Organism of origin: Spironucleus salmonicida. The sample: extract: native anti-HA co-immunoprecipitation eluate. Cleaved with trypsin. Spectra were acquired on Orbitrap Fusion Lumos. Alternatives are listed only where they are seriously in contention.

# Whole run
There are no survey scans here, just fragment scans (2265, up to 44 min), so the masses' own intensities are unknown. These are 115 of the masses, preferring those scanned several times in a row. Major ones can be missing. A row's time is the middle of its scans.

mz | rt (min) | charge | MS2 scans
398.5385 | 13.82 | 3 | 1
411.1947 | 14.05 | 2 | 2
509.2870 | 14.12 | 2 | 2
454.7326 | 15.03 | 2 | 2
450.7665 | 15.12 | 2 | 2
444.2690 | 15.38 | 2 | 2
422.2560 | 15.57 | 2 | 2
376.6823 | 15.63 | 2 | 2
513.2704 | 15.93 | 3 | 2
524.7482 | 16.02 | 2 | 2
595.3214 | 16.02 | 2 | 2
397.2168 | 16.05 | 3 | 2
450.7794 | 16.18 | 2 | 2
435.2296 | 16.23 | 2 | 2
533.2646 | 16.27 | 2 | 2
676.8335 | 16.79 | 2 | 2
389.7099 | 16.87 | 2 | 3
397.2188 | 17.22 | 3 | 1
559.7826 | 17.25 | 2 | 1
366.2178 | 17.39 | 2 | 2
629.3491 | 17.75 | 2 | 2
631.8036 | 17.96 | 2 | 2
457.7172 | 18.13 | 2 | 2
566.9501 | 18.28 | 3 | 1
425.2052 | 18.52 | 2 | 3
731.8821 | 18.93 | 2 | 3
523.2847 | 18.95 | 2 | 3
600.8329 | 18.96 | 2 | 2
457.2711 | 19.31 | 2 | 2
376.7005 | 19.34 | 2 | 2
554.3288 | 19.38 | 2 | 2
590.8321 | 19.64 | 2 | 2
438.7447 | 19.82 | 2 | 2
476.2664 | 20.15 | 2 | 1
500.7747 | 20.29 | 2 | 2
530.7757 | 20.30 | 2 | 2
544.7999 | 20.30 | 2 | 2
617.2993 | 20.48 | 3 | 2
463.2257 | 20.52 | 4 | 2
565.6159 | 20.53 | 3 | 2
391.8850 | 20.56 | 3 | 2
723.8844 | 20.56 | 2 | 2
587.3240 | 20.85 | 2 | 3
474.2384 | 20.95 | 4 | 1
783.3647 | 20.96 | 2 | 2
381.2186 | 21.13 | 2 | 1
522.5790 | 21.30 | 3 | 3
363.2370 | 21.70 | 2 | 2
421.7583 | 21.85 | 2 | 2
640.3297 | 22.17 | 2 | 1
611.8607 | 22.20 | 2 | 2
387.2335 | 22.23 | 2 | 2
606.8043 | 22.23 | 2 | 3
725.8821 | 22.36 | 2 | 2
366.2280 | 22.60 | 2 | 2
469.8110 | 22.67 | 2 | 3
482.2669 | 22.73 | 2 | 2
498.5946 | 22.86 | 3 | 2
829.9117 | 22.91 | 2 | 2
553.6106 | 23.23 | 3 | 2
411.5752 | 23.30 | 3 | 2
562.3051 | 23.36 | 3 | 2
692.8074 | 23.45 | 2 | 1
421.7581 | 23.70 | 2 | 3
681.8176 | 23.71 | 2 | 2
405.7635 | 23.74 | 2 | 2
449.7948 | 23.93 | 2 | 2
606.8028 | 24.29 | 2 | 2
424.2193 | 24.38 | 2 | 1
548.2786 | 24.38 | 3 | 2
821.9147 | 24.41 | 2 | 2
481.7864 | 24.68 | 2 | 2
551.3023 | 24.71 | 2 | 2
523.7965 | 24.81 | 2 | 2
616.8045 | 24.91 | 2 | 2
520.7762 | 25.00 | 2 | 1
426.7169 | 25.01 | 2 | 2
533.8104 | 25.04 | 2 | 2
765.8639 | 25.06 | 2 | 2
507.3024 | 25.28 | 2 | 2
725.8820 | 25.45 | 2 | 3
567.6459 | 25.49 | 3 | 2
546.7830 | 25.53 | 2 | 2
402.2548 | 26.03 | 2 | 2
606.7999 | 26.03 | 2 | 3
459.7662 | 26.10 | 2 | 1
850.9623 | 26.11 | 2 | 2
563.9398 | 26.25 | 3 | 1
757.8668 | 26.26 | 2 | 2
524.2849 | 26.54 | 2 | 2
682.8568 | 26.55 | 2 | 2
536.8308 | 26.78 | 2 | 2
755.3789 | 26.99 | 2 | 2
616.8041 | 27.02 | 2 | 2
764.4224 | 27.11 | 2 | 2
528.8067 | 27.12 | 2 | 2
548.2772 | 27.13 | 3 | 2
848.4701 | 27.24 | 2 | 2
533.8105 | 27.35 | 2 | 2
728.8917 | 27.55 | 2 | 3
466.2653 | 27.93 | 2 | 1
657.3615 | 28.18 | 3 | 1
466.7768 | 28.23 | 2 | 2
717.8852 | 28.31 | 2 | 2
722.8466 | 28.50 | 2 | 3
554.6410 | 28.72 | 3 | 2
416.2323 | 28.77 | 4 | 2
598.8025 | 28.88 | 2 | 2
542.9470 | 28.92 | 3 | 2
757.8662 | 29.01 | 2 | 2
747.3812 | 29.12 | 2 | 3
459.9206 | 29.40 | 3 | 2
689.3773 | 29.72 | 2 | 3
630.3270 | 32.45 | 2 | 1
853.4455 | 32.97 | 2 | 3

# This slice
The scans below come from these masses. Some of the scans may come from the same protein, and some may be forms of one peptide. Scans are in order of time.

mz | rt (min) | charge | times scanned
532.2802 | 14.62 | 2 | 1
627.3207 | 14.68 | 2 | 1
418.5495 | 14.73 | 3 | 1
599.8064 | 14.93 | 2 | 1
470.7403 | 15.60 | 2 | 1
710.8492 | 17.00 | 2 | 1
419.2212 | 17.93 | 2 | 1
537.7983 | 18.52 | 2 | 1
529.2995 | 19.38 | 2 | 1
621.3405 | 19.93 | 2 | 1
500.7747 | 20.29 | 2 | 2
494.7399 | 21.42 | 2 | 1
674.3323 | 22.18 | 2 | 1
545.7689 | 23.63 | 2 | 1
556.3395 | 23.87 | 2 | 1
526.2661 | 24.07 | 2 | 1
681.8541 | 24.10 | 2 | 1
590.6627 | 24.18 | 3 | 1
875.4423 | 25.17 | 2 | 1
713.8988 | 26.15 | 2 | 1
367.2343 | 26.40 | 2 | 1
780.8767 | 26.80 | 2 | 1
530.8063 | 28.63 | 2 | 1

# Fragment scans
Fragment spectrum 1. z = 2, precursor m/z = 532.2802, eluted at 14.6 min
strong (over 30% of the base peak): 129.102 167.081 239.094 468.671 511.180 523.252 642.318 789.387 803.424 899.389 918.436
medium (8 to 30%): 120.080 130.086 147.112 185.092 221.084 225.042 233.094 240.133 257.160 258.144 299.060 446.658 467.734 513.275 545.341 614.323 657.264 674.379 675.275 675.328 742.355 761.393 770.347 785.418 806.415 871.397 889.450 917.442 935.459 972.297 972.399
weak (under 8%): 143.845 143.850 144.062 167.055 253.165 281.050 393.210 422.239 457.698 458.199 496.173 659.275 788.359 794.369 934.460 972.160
Putative peptide: IRNEEFQK
Confidence in the match: 80%
Competing matches: something unlisted (prob. 20%)
Labelled peaks: y_1+ at 147.112; y_3+ at 422.239; y_6+ at 794.369; b_4+ at 513.275; b_5+ at 642.318; b_6+ at 789.387; b_7+ at 917.442; y_1-H2O+ at 129.102; y_1-NH3+ at 130.086; y_2-H2O+ at 257.160; y_2-NH3+ at 258.144; b_2-NH3+ at 253.165; a_5+ at 614.323; a_6+ at 761.393; a_7+ at 889.450; immonium F at 120.080
Looks chimeric with: EMEERIEK, charge 2, m/z 532.26; its peaks: y_4+ at 545.341; y_5+ at 674.379; b_5+ at 675.275; b_6+ at 788.359; y_6+ at 803.424; y_7+ at 934.460

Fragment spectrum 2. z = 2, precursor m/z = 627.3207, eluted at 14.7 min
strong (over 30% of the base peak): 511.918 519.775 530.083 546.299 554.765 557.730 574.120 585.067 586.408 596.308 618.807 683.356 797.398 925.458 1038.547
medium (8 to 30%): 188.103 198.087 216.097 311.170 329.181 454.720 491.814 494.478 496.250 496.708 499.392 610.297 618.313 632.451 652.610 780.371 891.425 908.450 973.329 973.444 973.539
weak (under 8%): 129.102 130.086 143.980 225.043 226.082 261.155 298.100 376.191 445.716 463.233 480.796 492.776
Putative peptide: NTLQNHGLNSR
Confidence in the match: 99%
Labelled peaks: y_3+ at 376.191; y_5+ at 546.299; y_6+ at 683.356; y_7+ at 797.398; y_8+ at 925.458; y_8++ at 463.233; y_9+ at 1038.547; y_9++ at 519.775; b_2+ at 216.097; b_3+ at 329.181; y_7-NH3+ at 780.371; y_8-NH3++ at 454.720; b_2-H2O+ at 198.087; b_3-H2O+ at 311.170; a_2+ at 188.103; precursor-H2O++ at 618.313; precursor-NH3++ at 618.807

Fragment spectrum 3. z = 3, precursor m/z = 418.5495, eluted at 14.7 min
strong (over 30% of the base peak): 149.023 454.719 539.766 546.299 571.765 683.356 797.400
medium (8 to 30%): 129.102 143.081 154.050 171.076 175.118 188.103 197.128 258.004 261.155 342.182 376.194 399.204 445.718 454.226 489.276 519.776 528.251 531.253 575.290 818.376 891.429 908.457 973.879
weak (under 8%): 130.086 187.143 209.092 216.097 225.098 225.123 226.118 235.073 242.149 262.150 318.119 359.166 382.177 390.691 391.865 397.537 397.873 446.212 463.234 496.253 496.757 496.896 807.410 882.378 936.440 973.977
The same neutral mass as scan 2, at another charge and at about the same time. Shared peaks include scan 2's b_2+, y_3+, y_5+, y_6+, y_7+, y_8++ and y_9++.
Putative peptide: NTLQNHGLNSR
Confidence in the match: 99%
Labelled peaks: y_1+ at 175.118; y_2+ at 262.150; y_3+ at 376.194; y_4+ at 489.276; y_5+ at 546.299; y_6+ at 683.356; y_6++ at 342.182; y_7+ at 797.400; y_7++ at 399.204; y_8++ at 463.234; y_9++ at 519.776; b_2+ at 216.097; y_3-NH3+ at 359.166; y_7-NH3++ at 390.691; y_8-H2O++ at 454.226; y_8-NH3++ at 454.719; b_10-H2O++ at 531.253; a_2+ at 188.103; internal-LQ at 242.149

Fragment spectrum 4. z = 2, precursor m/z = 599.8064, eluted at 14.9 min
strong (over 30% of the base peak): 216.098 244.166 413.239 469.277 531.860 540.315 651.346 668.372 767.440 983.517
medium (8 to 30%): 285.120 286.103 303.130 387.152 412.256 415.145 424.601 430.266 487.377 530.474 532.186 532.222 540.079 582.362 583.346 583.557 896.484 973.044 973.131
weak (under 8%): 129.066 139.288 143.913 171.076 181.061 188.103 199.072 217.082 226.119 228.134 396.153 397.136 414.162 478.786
Putative peptide: TNSEVQAPQPK
Confidence in the match: 99%
Labelled peaks: y_2+ at 244.166; y_4+ at 469.277; y_5+ at 540.315; y_6+ at 668.372; y_7+ at 767.440; y_8+ at 896.484; y_9+ at 983.517; b_2+ at 216.098; b_3+ at 303.130; y_6-NH3+ at 651.346; b_2-NH3+ at 199.072; b_3-H2O+ at 285.120; b_3-NH3+ at 286.103; b_4-H2O+ at 414.162; b_4-NH3+ at 415.145; a_2+ at 188.103; internal-SE at 217.082; internal-PQ at 226.119; internal-VQ at 228.134

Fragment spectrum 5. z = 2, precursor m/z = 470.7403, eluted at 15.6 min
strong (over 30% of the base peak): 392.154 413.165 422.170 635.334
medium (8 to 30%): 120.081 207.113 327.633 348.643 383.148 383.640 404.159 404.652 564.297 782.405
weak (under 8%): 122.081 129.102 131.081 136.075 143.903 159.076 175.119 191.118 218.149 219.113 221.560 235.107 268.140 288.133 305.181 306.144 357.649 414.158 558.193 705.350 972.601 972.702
Putative peptide: ASFASTASAK
Confidence in the match: 99%
Labelled peaks: y_2+ at 218.149; y_3+ at 305.181; y_6+ at 564.297; y_7+ at 635.334; y_8+ at 782.405; b_2+ at 159.076; b_3+ at 306.144; y_1-H2O+ at 129.102; b_3-H2O+ at 288.133; a_2+ at 131.081; immonium F at 120.081

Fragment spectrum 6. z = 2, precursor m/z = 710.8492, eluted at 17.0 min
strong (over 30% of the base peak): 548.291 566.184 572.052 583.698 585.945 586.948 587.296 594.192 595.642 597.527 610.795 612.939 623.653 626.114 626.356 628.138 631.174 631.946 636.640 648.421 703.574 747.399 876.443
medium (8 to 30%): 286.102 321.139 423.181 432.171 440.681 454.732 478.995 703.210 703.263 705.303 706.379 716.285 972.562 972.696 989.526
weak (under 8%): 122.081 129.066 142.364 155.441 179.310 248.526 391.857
Putative peptide: SSEQLEISDREK
Confidence in the match: 90%
Labelled peaks: y_6+ at 747.399; y_7+ at 876.443; y_8+ at 989.526; b_4+ at 432.171; b_3-H2O+ at 286.102

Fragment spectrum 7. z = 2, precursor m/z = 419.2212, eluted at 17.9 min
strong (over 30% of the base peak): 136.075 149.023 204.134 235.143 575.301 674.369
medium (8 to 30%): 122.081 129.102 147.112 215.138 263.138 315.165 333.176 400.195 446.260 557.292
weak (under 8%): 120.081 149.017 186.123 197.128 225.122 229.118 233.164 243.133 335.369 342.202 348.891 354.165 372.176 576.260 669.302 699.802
Putative peptide: YVELEGK
Confidence in the match: 99%
Labelled peaks: y_1+ at 147.112; y_2+ at 204.134; y_3+ at 333.176; y_4+ at 446.260; y_5+ at 575.301; y_6+ at 674.369; b_2+ at 263.138; y_1-H2O+ at 129.102; y_2-H2O+ at 186.123; y_3-H2O+ at 315.165; y_5-H2O+ at 557.292; a_2+ at 235.143; internal-EL-CO at 215.138; internal-EL-H2O at 225.122; internal-VE at 229.118; internal-EL at 243.133; internal-VEL at 342.202; internal-ELE-H2O at 354.165; internal-ELE at 372.176; immonium Y at 136.075

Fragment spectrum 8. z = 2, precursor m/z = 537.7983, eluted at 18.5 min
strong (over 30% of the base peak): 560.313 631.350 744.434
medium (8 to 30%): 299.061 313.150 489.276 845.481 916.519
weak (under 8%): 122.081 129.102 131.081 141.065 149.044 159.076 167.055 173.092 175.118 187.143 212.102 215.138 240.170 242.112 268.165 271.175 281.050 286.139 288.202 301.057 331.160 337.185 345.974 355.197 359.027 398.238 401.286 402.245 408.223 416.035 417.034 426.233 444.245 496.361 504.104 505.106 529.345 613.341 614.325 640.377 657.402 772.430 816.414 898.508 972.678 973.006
Putative peptide: ASATIAASNIR
Confidence in the match: 99%
Labelled peaks: y_1+ at 175.118; y_2+ at 288.202; y_3+ at 402.245; y_4+ at 489.276; y_5+ at 560.313; y_6+ at 631.350; y_7+ at 744.434; y_8+ at 845.481; y_9+ at 916.519; b_2+ at 159.076; b_4+ at 331.160; b_5+ at 444.245; y_2-NH3+ at 271.175; y_6-H2O+ at 613.341; y_6-NH3+ at 614.325; y_9-H2O+ at 898.508; b_2-H2O+ at 141.065; b_3-H2O+ at 212.102; b_4-H2O+ at 313.150; b_5-H2O+ at 426.233; a_2+ at 131.081; internal-AT at 173.092; internal-TI-CO at 187.143; internal-TI at 215.138

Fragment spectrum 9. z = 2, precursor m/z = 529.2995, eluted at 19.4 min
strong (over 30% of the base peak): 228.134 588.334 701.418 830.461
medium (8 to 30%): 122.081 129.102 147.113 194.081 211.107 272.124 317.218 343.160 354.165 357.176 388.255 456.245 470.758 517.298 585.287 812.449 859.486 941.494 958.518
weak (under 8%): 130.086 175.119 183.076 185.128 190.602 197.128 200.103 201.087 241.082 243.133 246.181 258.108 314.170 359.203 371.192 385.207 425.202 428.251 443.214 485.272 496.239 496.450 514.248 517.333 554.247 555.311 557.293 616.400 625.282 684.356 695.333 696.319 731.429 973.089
Putative peptide: VQELAEAAVK
Confidence in the match: 99%
Labelled peaks: y_1+ at 147.113; y_2+ at 246.181; y_3+ at 317.218; y_4+ at 388.255; y_5+ at 517.298; y_6+ at 588.334; y_7+ at 701.418; y_8+ at 830.461; y_9+ at 958.518; b_2+ at 228.134; b_3+ at 357.176; y_1-H2O+ at 129.102; y_1-NH3+ at 130.086; y_8-H2O+ at 812.449; y_9-NH3+ at 941.494; y_9-H2O++ at 470.758; b_2-NH3+ at 211.107; internal-AE-H2O at 183.076; internal-LA at 185.128; internal-AE at 201.087; internal-EL at 243.133; internal-QE at 258.108; internal-AEA at 272.124; internal-ELA at 314.170; internal-AEAA at 343.160; internal-QEL at 371.192; internal-LAEA at 385.207; internal-ELAE at 443.214
Looks chimeric with: AQQDVSVLAK, charge 2, m/z 529.80; its peaks: b_2+ at 200.103; y_5+ at 517.333; y_6+ at 616.400; y_7+ at 731.429; y_8+ at 859.486

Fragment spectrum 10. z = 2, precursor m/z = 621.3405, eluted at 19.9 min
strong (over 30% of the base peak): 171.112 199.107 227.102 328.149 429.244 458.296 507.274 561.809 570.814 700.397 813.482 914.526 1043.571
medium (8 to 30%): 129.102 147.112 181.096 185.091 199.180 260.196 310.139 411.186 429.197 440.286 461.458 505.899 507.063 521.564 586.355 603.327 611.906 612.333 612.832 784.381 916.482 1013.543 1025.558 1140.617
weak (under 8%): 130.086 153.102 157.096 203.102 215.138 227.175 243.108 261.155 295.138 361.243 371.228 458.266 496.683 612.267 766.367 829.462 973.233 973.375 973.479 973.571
Putative peptide: TPETLNQPTLK
Confidence in the match: 99%
Labelled peaks: y_1+ at 147.112; y_2+ at 260.196; y_3+ at 361.243; y_4+ at 458.296; y_5+ at 586.355; y_6+ at 700.397; y_7+ at 813.482; y_8+ at 914.526; y_9+ at 1043.571; y_10+ at 1140.617; y_10++ at 570.814; b_2+ at 199.107; b_3+ at 328.149; b_4+ at 429.197; b_7+ at 784.381; y_1-H2O+ at 129.102; y_1-NH3+ at 130.086; y_4-H2O+ at 440.286; y_9-H2O+ at 1025.558; y_10-H2O++ at 561.809; b_2-H2O+ at 181.096; b_3-H2O+ at 310.139; b_4-H2O+ at 411.186; b_7-H2O+ at 766.367; a_2+ at 171.112; precursor-H2O++ at 612.333; internal-TL at 215.138; internal-PE at 227.102; internal-NQ at 243.108; precursor-H2O++ 13C at 612.832

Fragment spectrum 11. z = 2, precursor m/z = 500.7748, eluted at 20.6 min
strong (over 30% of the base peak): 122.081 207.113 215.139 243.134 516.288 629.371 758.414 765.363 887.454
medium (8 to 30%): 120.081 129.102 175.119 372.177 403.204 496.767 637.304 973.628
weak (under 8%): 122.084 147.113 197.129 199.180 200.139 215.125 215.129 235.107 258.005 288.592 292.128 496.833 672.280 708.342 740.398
Putative peptide: IEEILNNR
Confidence in the match: 99%
Labelled peaks: y_1+ at 175.119; y_3+ at 403.204; y_4+ at 516.288; y_5+ at 629.371; y_6+ at 758.414; y_7+ at 887.454; b_2+ at 243.134; b_3+ at 372.177; y_6-H2O+ at 740.398; a_2+ at 215.139

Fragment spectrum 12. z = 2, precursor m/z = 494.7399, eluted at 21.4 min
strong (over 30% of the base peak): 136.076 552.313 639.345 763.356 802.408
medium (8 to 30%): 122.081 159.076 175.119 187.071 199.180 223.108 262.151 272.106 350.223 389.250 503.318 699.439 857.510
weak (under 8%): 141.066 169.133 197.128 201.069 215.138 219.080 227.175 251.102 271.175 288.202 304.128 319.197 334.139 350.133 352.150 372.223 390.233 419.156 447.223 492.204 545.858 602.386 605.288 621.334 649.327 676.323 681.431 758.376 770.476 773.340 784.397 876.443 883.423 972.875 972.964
Putative peptide: DAYSYTLR
Confidence in the match: 99%
Labelled peaks: y_1+ at 175.119; y_2+ at 288.202; y_3+ at 389.250; y_4+ at 552.313; y_5+ at 639.345; y_6+ at 802.408; b_2+ at 187.071; b_3+ at 350.133; y_2-NH3+ at 271.175; y_3-NH3+ at 372.223; y_5-H2O+ at 621.334; y_6-H2O+ at 784.397; b_4-H2O+ at 419.156; a_2+ at 159.076; internal-TL-H2O at 197.128; internal-TL at 215.138; internal-YS-CO at 223.108; internal-YS at 251.102; internal-SYT-H2O at 334.139; internal-SYT at 352.150; immonium Y at 136.076
Looks chimeric with: MSAPVIATAK, charge 2, m/z 494.78; its peaks: b_2+ at 219.080; y_3+ at 319.197; y_4+ at 390.233; y_5+ at 503.318; y_6+ at 602.386; y_7+ at 699.439; y_8+ at 770.476; y_9+ at 857.510

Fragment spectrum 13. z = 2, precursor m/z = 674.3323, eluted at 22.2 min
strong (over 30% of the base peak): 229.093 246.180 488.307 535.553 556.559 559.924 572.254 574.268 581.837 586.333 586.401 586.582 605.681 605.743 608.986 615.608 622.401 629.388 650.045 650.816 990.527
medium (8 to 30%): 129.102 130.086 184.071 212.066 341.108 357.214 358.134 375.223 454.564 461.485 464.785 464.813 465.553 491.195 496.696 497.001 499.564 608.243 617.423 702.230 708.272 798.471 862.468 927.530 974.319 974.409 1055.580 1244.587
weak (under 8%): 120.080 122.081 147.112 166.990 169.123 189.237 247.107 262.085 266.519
Putative peptide: NNEQNM[Oxidation]LLEVK
Confidence in the match: 99%
Labelled peaks: y_1+ at 147.112; y_2+ at 246.180; y_3+ at 375.223; y_4+ at 488.307; y_7+ at 862.468; y_8+ at 990.527; b_2+ at 229.093; b_3+ at 358.134; y_1-H2O+ at 129.102; y_1-NH3+ at 130.086; y_3-H2O+ at 357.214; y_7-CH4SO+ at 798.471; b_2-NH3+ at 212.066; b_3-NH3+ at 341.108

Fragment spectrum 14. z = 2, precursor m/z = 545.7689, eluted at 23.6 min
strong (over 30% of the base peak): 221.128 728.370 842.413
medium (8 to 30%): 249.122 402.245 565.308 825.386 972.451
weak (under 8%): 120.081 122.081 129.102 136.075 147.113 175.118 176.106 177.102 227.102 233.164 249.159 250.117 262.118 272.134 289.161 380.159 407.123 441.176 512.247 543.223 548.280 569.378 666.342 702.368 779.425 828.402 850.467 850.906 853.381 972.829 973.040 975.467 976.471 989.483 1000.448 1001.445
Putative peptide: TFNYYINR
Confidence in the match: 99%
Labelled peaks: y_1+ at 175.118; y_2+ at 289.161; y_3+ at 402.245; y_4+ at 565.308; y_5+ at 728.370; y_6+ at 842.413; y_7+ at 989.483; b_2+ at 249.122; y_2-NH3+ at 272.134; y_4-NH3+ at 548.280; y_6-NH3+ at 825.386; y_7-NH3+ at 972.451; a_2+ at 221.128; internal-FN at 262.118; internal-NYY at 441.176; immonium F at 120.081; immonium Y at 136.075

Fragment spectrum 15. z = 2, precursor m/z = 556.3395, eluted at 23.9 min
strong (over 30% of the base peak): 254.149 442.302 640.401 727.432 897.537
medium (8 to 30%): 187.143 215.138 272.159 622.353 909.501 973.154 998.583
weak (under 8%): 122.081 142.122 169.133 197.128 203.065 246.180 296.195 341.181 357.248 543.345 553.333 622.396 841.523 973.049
Putative peptide: LTGLSPTPVVK
Confidence in the match: 99%
Labelled peaks: y_2+ at 246.180; y_4+ at 442.302; y_5+ at 543.345; y_6+ at 640.401; y_7+ at 727.432; y_9+ at 897.537; y_10+ at 998.583; b_2+ at 215.138; b_3+ at 272.159; y_6-H2O+ at 622.396; b_2-H2O+ at 197.128; b_3-H2O+ at 254.149; a_2+ at 187.143; internal-PVV at 296.195

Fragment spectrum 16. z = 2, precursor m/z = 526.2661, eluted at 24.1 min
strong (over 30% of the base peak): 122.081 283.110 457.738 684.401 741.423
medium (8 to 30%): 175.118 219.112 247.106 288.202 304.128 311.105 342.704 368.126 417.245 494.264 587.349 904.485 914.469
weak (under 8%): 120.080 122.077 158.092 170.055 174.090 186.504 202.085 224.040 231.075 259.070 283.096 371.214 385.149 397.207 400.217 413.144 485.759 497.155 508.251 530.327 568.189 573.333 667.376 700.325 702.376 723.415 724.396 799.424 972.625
Putative peptide: M[Oxidation]YGPGLELR
Confidence in the match: 99%
Labelled peaks: y_1+ at 175.118; y_2+ at 288.202; y_3+ at 417.245; y_4+ at 530.327; y_5+ at 587.349; y_6+ at 684.401; y_6++ at 342.704; y_7+ at 741.423; y_7++ at 371.214; y_8+ at 904.485; b_2+ at 311.105; b_3+ at 368.126; y_1-NH3+ at 158.092; y_3-NH3+ at 400.217; y_6-NH3+ at 667.376; y_7-H2O+ at 723.415; y_7-NH3+ at 724.396; b_2-CH4SO+ at 247.106; b_3-CH4SO+ at 304.128; b_7-CH4SO+ at 700.325; a_2+ at 283.110; precursor-CH4SO++ at 494.264; internal-PGLE at 397.207

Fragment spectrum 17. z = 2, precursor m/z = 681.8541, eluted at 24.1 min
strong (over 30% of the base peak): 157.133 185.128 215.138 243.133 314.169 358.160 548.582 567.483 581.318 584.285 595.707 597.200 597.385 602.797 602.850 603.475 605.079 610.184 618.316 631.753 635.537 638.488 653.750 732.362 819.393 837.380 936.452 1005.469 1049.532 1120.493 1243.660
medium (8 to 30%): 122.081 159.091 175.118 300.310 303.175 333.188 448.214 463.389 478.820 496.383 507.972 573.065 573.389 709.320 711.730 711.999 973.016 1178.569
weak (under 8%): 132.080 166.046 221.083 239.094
Putative peptide: ALEIVQNYEQR
Confidence in the match: 99%
Labelled peaks: y_1+ at 175.118; y_2+ at 303.175; y_5+ at 709.320; y_6+ at 837.380; y_7+ at 936.452; y_8+ at 1049.532; y_9+ at 1178.569; b_2+ at 185.128; b_3+ at 314.169; a_2+ at 157.133
Looks chimeric with: LEDWSNAVDSAR, charge 2, m/z 681.82; its peaks: b_2+ at 243.133; y_3+ at 333.188; b_3+ at 358.160; y_4+ at 448.214; y_6+ at 618.316; y_7+ at 732.362; y_8+ at 819.393; y_9+ at 1005.469; y_10+ at 1120.493

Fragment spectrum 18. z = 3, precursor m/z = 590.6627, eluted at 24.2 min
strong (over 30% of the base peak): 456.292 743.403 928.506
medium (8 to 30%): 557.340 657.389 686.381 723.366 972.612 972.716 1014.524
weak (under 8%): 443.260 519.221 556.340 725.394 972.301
Putative peptide: TNKVITVGDVGETPALR
Confidence in the match: 99%
Labelled peaks: y_4+ at 456.292; y_5+ at 557.340; y_6+ at 686.381; y_7+ at 743.403; y_10+ at 1014.524; b_4+ at 443.260; b_5+ at 556.340; b_6+ at 657.389; b_9+ at 928.506; y_7-H2O+ at 725.394

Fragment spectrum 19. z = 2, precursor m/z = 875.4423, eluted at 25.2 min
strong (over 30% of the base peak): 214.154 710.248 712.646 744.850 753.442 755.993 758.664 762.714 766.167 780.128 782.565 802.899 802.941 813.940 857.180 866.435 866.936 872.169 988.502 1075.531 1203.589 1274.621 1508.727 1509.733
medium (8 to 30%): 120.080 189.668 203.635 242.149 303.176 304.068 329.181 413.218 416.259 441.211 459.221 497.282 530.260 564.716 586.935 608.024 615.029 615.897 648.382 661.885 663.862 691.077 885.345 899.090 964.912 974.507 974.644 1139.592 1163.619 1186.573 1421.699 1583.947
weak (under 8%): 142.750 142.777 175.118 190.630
Putative peptide: QLSFAQSENSELIQR
Confidence in the match: 99%
Labelled peaks: y_1+ at 175.118; y_2+ at 303.176; y_3+ at 416.259; y_8+ at 988.502; y_9+ at 1075.531; y_10+ at 1203.589; y_11+ at 1274.621; y_12+ at 1421.699; y_13+ at 1508.727; b_2+ at 242.149; b_3+ at 329.181; y_10-NH3+ at 1186.573; y_14-NH3++ at 802.899; b_4-NH3+ at 459.221; b_5-NH3+ at 530.260; a_2+ at 214.154; precursor-H2O++ at 866.435; immonium F at 120.080; precursor-H2O++ 13C at 866.936; y_13+ 13C at 1509.733

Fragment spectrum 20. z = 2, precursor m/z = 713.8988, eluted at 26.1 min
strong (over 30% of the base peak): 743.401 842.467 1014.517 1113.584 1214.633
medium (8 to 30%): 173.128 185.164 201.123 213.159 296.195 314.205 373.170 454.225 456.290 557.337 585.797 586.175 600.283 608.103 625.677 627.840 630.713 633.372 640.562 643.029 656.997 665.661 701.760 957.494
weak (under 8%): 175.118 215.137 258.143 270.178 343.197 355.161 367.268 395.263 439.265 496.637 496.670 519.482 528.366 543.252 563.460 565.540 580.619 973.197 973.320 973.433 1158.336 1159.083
Compared with scan 18, this peptide measures about 343.18 Da lighter. The peaks in common include scan 18's y_4+, y_5+, y_7+ and y_10+. Shifted by that mass: scan 18's b_5+ to 213.159 (b_2+ here), b_6+ to 314.205 (b_3+ here).
Putative peptide: VITVGDVGETPALR
Confidence in the match: 99%
Labelled peaks: y_1+ at 175.118; y_4+ at 456.290; y_5+ at 557.337; y_7+ at 743.401; y_8+ at 842.467; y_9+ at 957.494; y_10+ at 1014.517; y_11+ at 1113.584; y_12+ at 1214.633; b_2+ at 213.159; b_3+ at 314.205; y_4-NH3+ at 439.265; b_3-H2O+ at 296.195; b_4-H2O+ at 395.263; a_2+ at 185.164; internal-TV-CO at 173.128; internal-TV at 201.123; internal-IT at 215.137; internal-TVG at 258.143; internal-TVGD at 373.170

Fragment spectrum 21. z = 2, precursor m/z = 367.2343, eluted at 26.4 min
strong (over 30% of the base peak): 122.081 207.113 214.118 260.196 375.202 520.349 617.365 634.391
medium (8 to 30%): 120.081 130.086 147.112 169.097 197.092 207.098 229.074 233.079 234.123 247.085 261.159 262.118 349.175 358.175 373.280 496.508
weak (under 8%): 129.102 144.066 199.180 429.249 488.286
Putative peptide: unknown

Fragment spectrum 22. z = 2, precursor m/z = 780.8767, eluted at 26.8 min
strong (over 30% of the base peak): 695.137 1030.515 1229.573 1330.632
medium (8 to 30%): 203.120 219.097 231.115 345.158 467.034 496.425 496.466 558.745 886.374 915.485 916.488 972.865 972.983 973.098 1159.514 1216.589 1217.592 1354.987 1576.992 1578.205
Putative peptide: MVNWDGERQIIAE
Confidence in the match: 99%
Labelled peaks: y_2+ at 219.097; y_8+ at 915.485; y_9+ at 1030.515; y_10+ at 1216.589; y_11+ at 1330.632; b_2+ at 231.115; b_3+ at 345.158; b_9++ at 558.745; b_10+ at 1229.573; a_2+ at 203.120; y_10+ 13C at 1217.592

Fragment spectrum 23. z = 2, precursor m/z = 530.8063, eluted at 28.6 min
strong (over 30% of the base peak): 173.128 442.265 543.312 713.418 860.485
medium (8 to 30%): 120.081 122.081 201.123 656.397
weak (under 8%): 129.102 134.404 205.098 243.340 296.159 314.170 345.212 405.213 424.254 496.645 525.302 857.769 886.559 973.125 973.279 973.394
Putative peptide: SLFGITPPTK
Confidence in the match: 99%
Labelled peaks: y_3+ at 345.212; y_4+ at 442.265; y_5+ at 543.312; y_6+ at 656.397; y_7+ at 713.418; y_8+ at 860.485; b_2+ at 201.123; b_4+ at 405.213; y_1-H2O+ at 129.102; y_4-H2O+ at 424.254; y_5-H2O+ at 525.302; a_2+ at 173.128; internal-FG at 205.098; internal-TPP at 296.159; immonium F at 120.081

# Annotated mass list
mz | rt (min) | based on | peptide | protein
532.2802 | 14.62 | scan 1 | IRNEEFQK (uncertain) | Uncharacterized protein (V6LIK0), if the peptide is right
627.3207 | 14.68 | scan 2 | NTLQNHGLNSR | Dynein regulatory complex subunit 7 C-terminal domain-containing protein (V6LNV6)
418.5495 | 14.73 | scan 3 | NTLQNHGLNSR | Dynein regulatory complex subunit 7 C-terminal domain-containing protein (V6LNV6)
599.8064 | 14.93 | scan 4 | TNSEVQAPQPK | Uncharacterized protein (V6LIK0)
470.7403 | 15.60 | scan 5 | ASFASTASAK | Uncharacterized protein (V6LIK0)
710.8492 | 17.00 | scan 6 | SSEQLEISDREK | Dynein regulatory complex subunit 7 C-terminal domain-containing protein (V6LNV6)
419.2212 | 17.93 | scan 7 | YVELEGK | Dynein regulatory complex subunit 7 C-terminal domain-containing protein (V6LNV6)
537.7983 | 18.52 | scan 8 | ASATIAASNIR | Uncharacterized protein (V6LIK0)
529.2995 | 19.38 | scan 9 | VQELAEAAVK | Uncharacterized protein (V6LIK0)
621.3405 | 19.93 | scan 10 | TPETLNQPTLK | Uncharacterized protein (V6LIK0)
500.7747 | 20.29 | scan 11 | IEEILNNR | Uncharacterized protein (V6LIK0)
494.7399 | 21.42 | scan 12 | DAYSYTLR | Uncharacterized protein (V6LIK0)
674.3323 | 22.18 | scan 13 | NNEQNM[Oxidation]LLEVK | Uncharacterized protein (V6LIK0)
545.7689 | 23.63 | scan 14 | TFNYYINR | Uncharacterized protein (V6LIK0)
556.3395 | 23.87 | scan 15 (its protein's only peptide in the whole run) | LTGLSPTPVVK | Coatomer alpha subunit (V6LG68) (rests on one peptide)
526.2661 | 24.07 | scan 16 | M[Oxidation]YGPGLELR | Uncharacterized protein (V6LIK0)
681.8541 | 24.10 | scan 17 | ALEIVQNYEQR | Chaperone protein DnaJ (V6LGZ6)
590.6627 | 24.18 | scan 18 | TNKVITVGDVGETPALR | Uncharacterized protein (V6LIK0)
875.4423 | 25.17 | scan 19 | QLSFAQSENSELIQR | Uncharacterized protein (V6LIK0)
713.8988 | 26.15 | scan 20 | VITVGDVGETPALR | Uncharacterized protein (V6LIK0)
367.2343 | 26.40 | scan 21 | unknown | -
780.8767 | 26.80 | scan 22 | MVNWDGERQIIAE | Dynein regulatory complex subunit 7 C-terminal domain-containing protein (V6LNV6)
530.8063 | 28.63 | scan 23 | SLFGITPPTK | Uncharacterized protein (V6LIK0)

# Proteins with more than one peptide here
- Scans 2, 3, 6, 7 and 22: 4 peptides of Dynein regulatory complex subunit 7 C-terminal domain-containing protein (SS50377_14676, V6LNV6). These scans cover residues 1381-1391, 1474-1485, 1515-1521 and 1528-1540 of its 1540 residues.
- Scans 4, 5, 8, 9, 10, 11, 12, 13, 14, 16, 18, 19, 20 and 23: 14 peptides of Uncharacterized protein (SS50377_16579, V6LIK0). These scans cover residues 373-389, 502-512, 576-585, 887-896, 1104-1113, 1140-1150, 1199-1209, 1325-1332, 1471-1489, 1493-1501, 1549-1556 and 1663-1677 of its 2080 residues. Scan 1 may belong here too.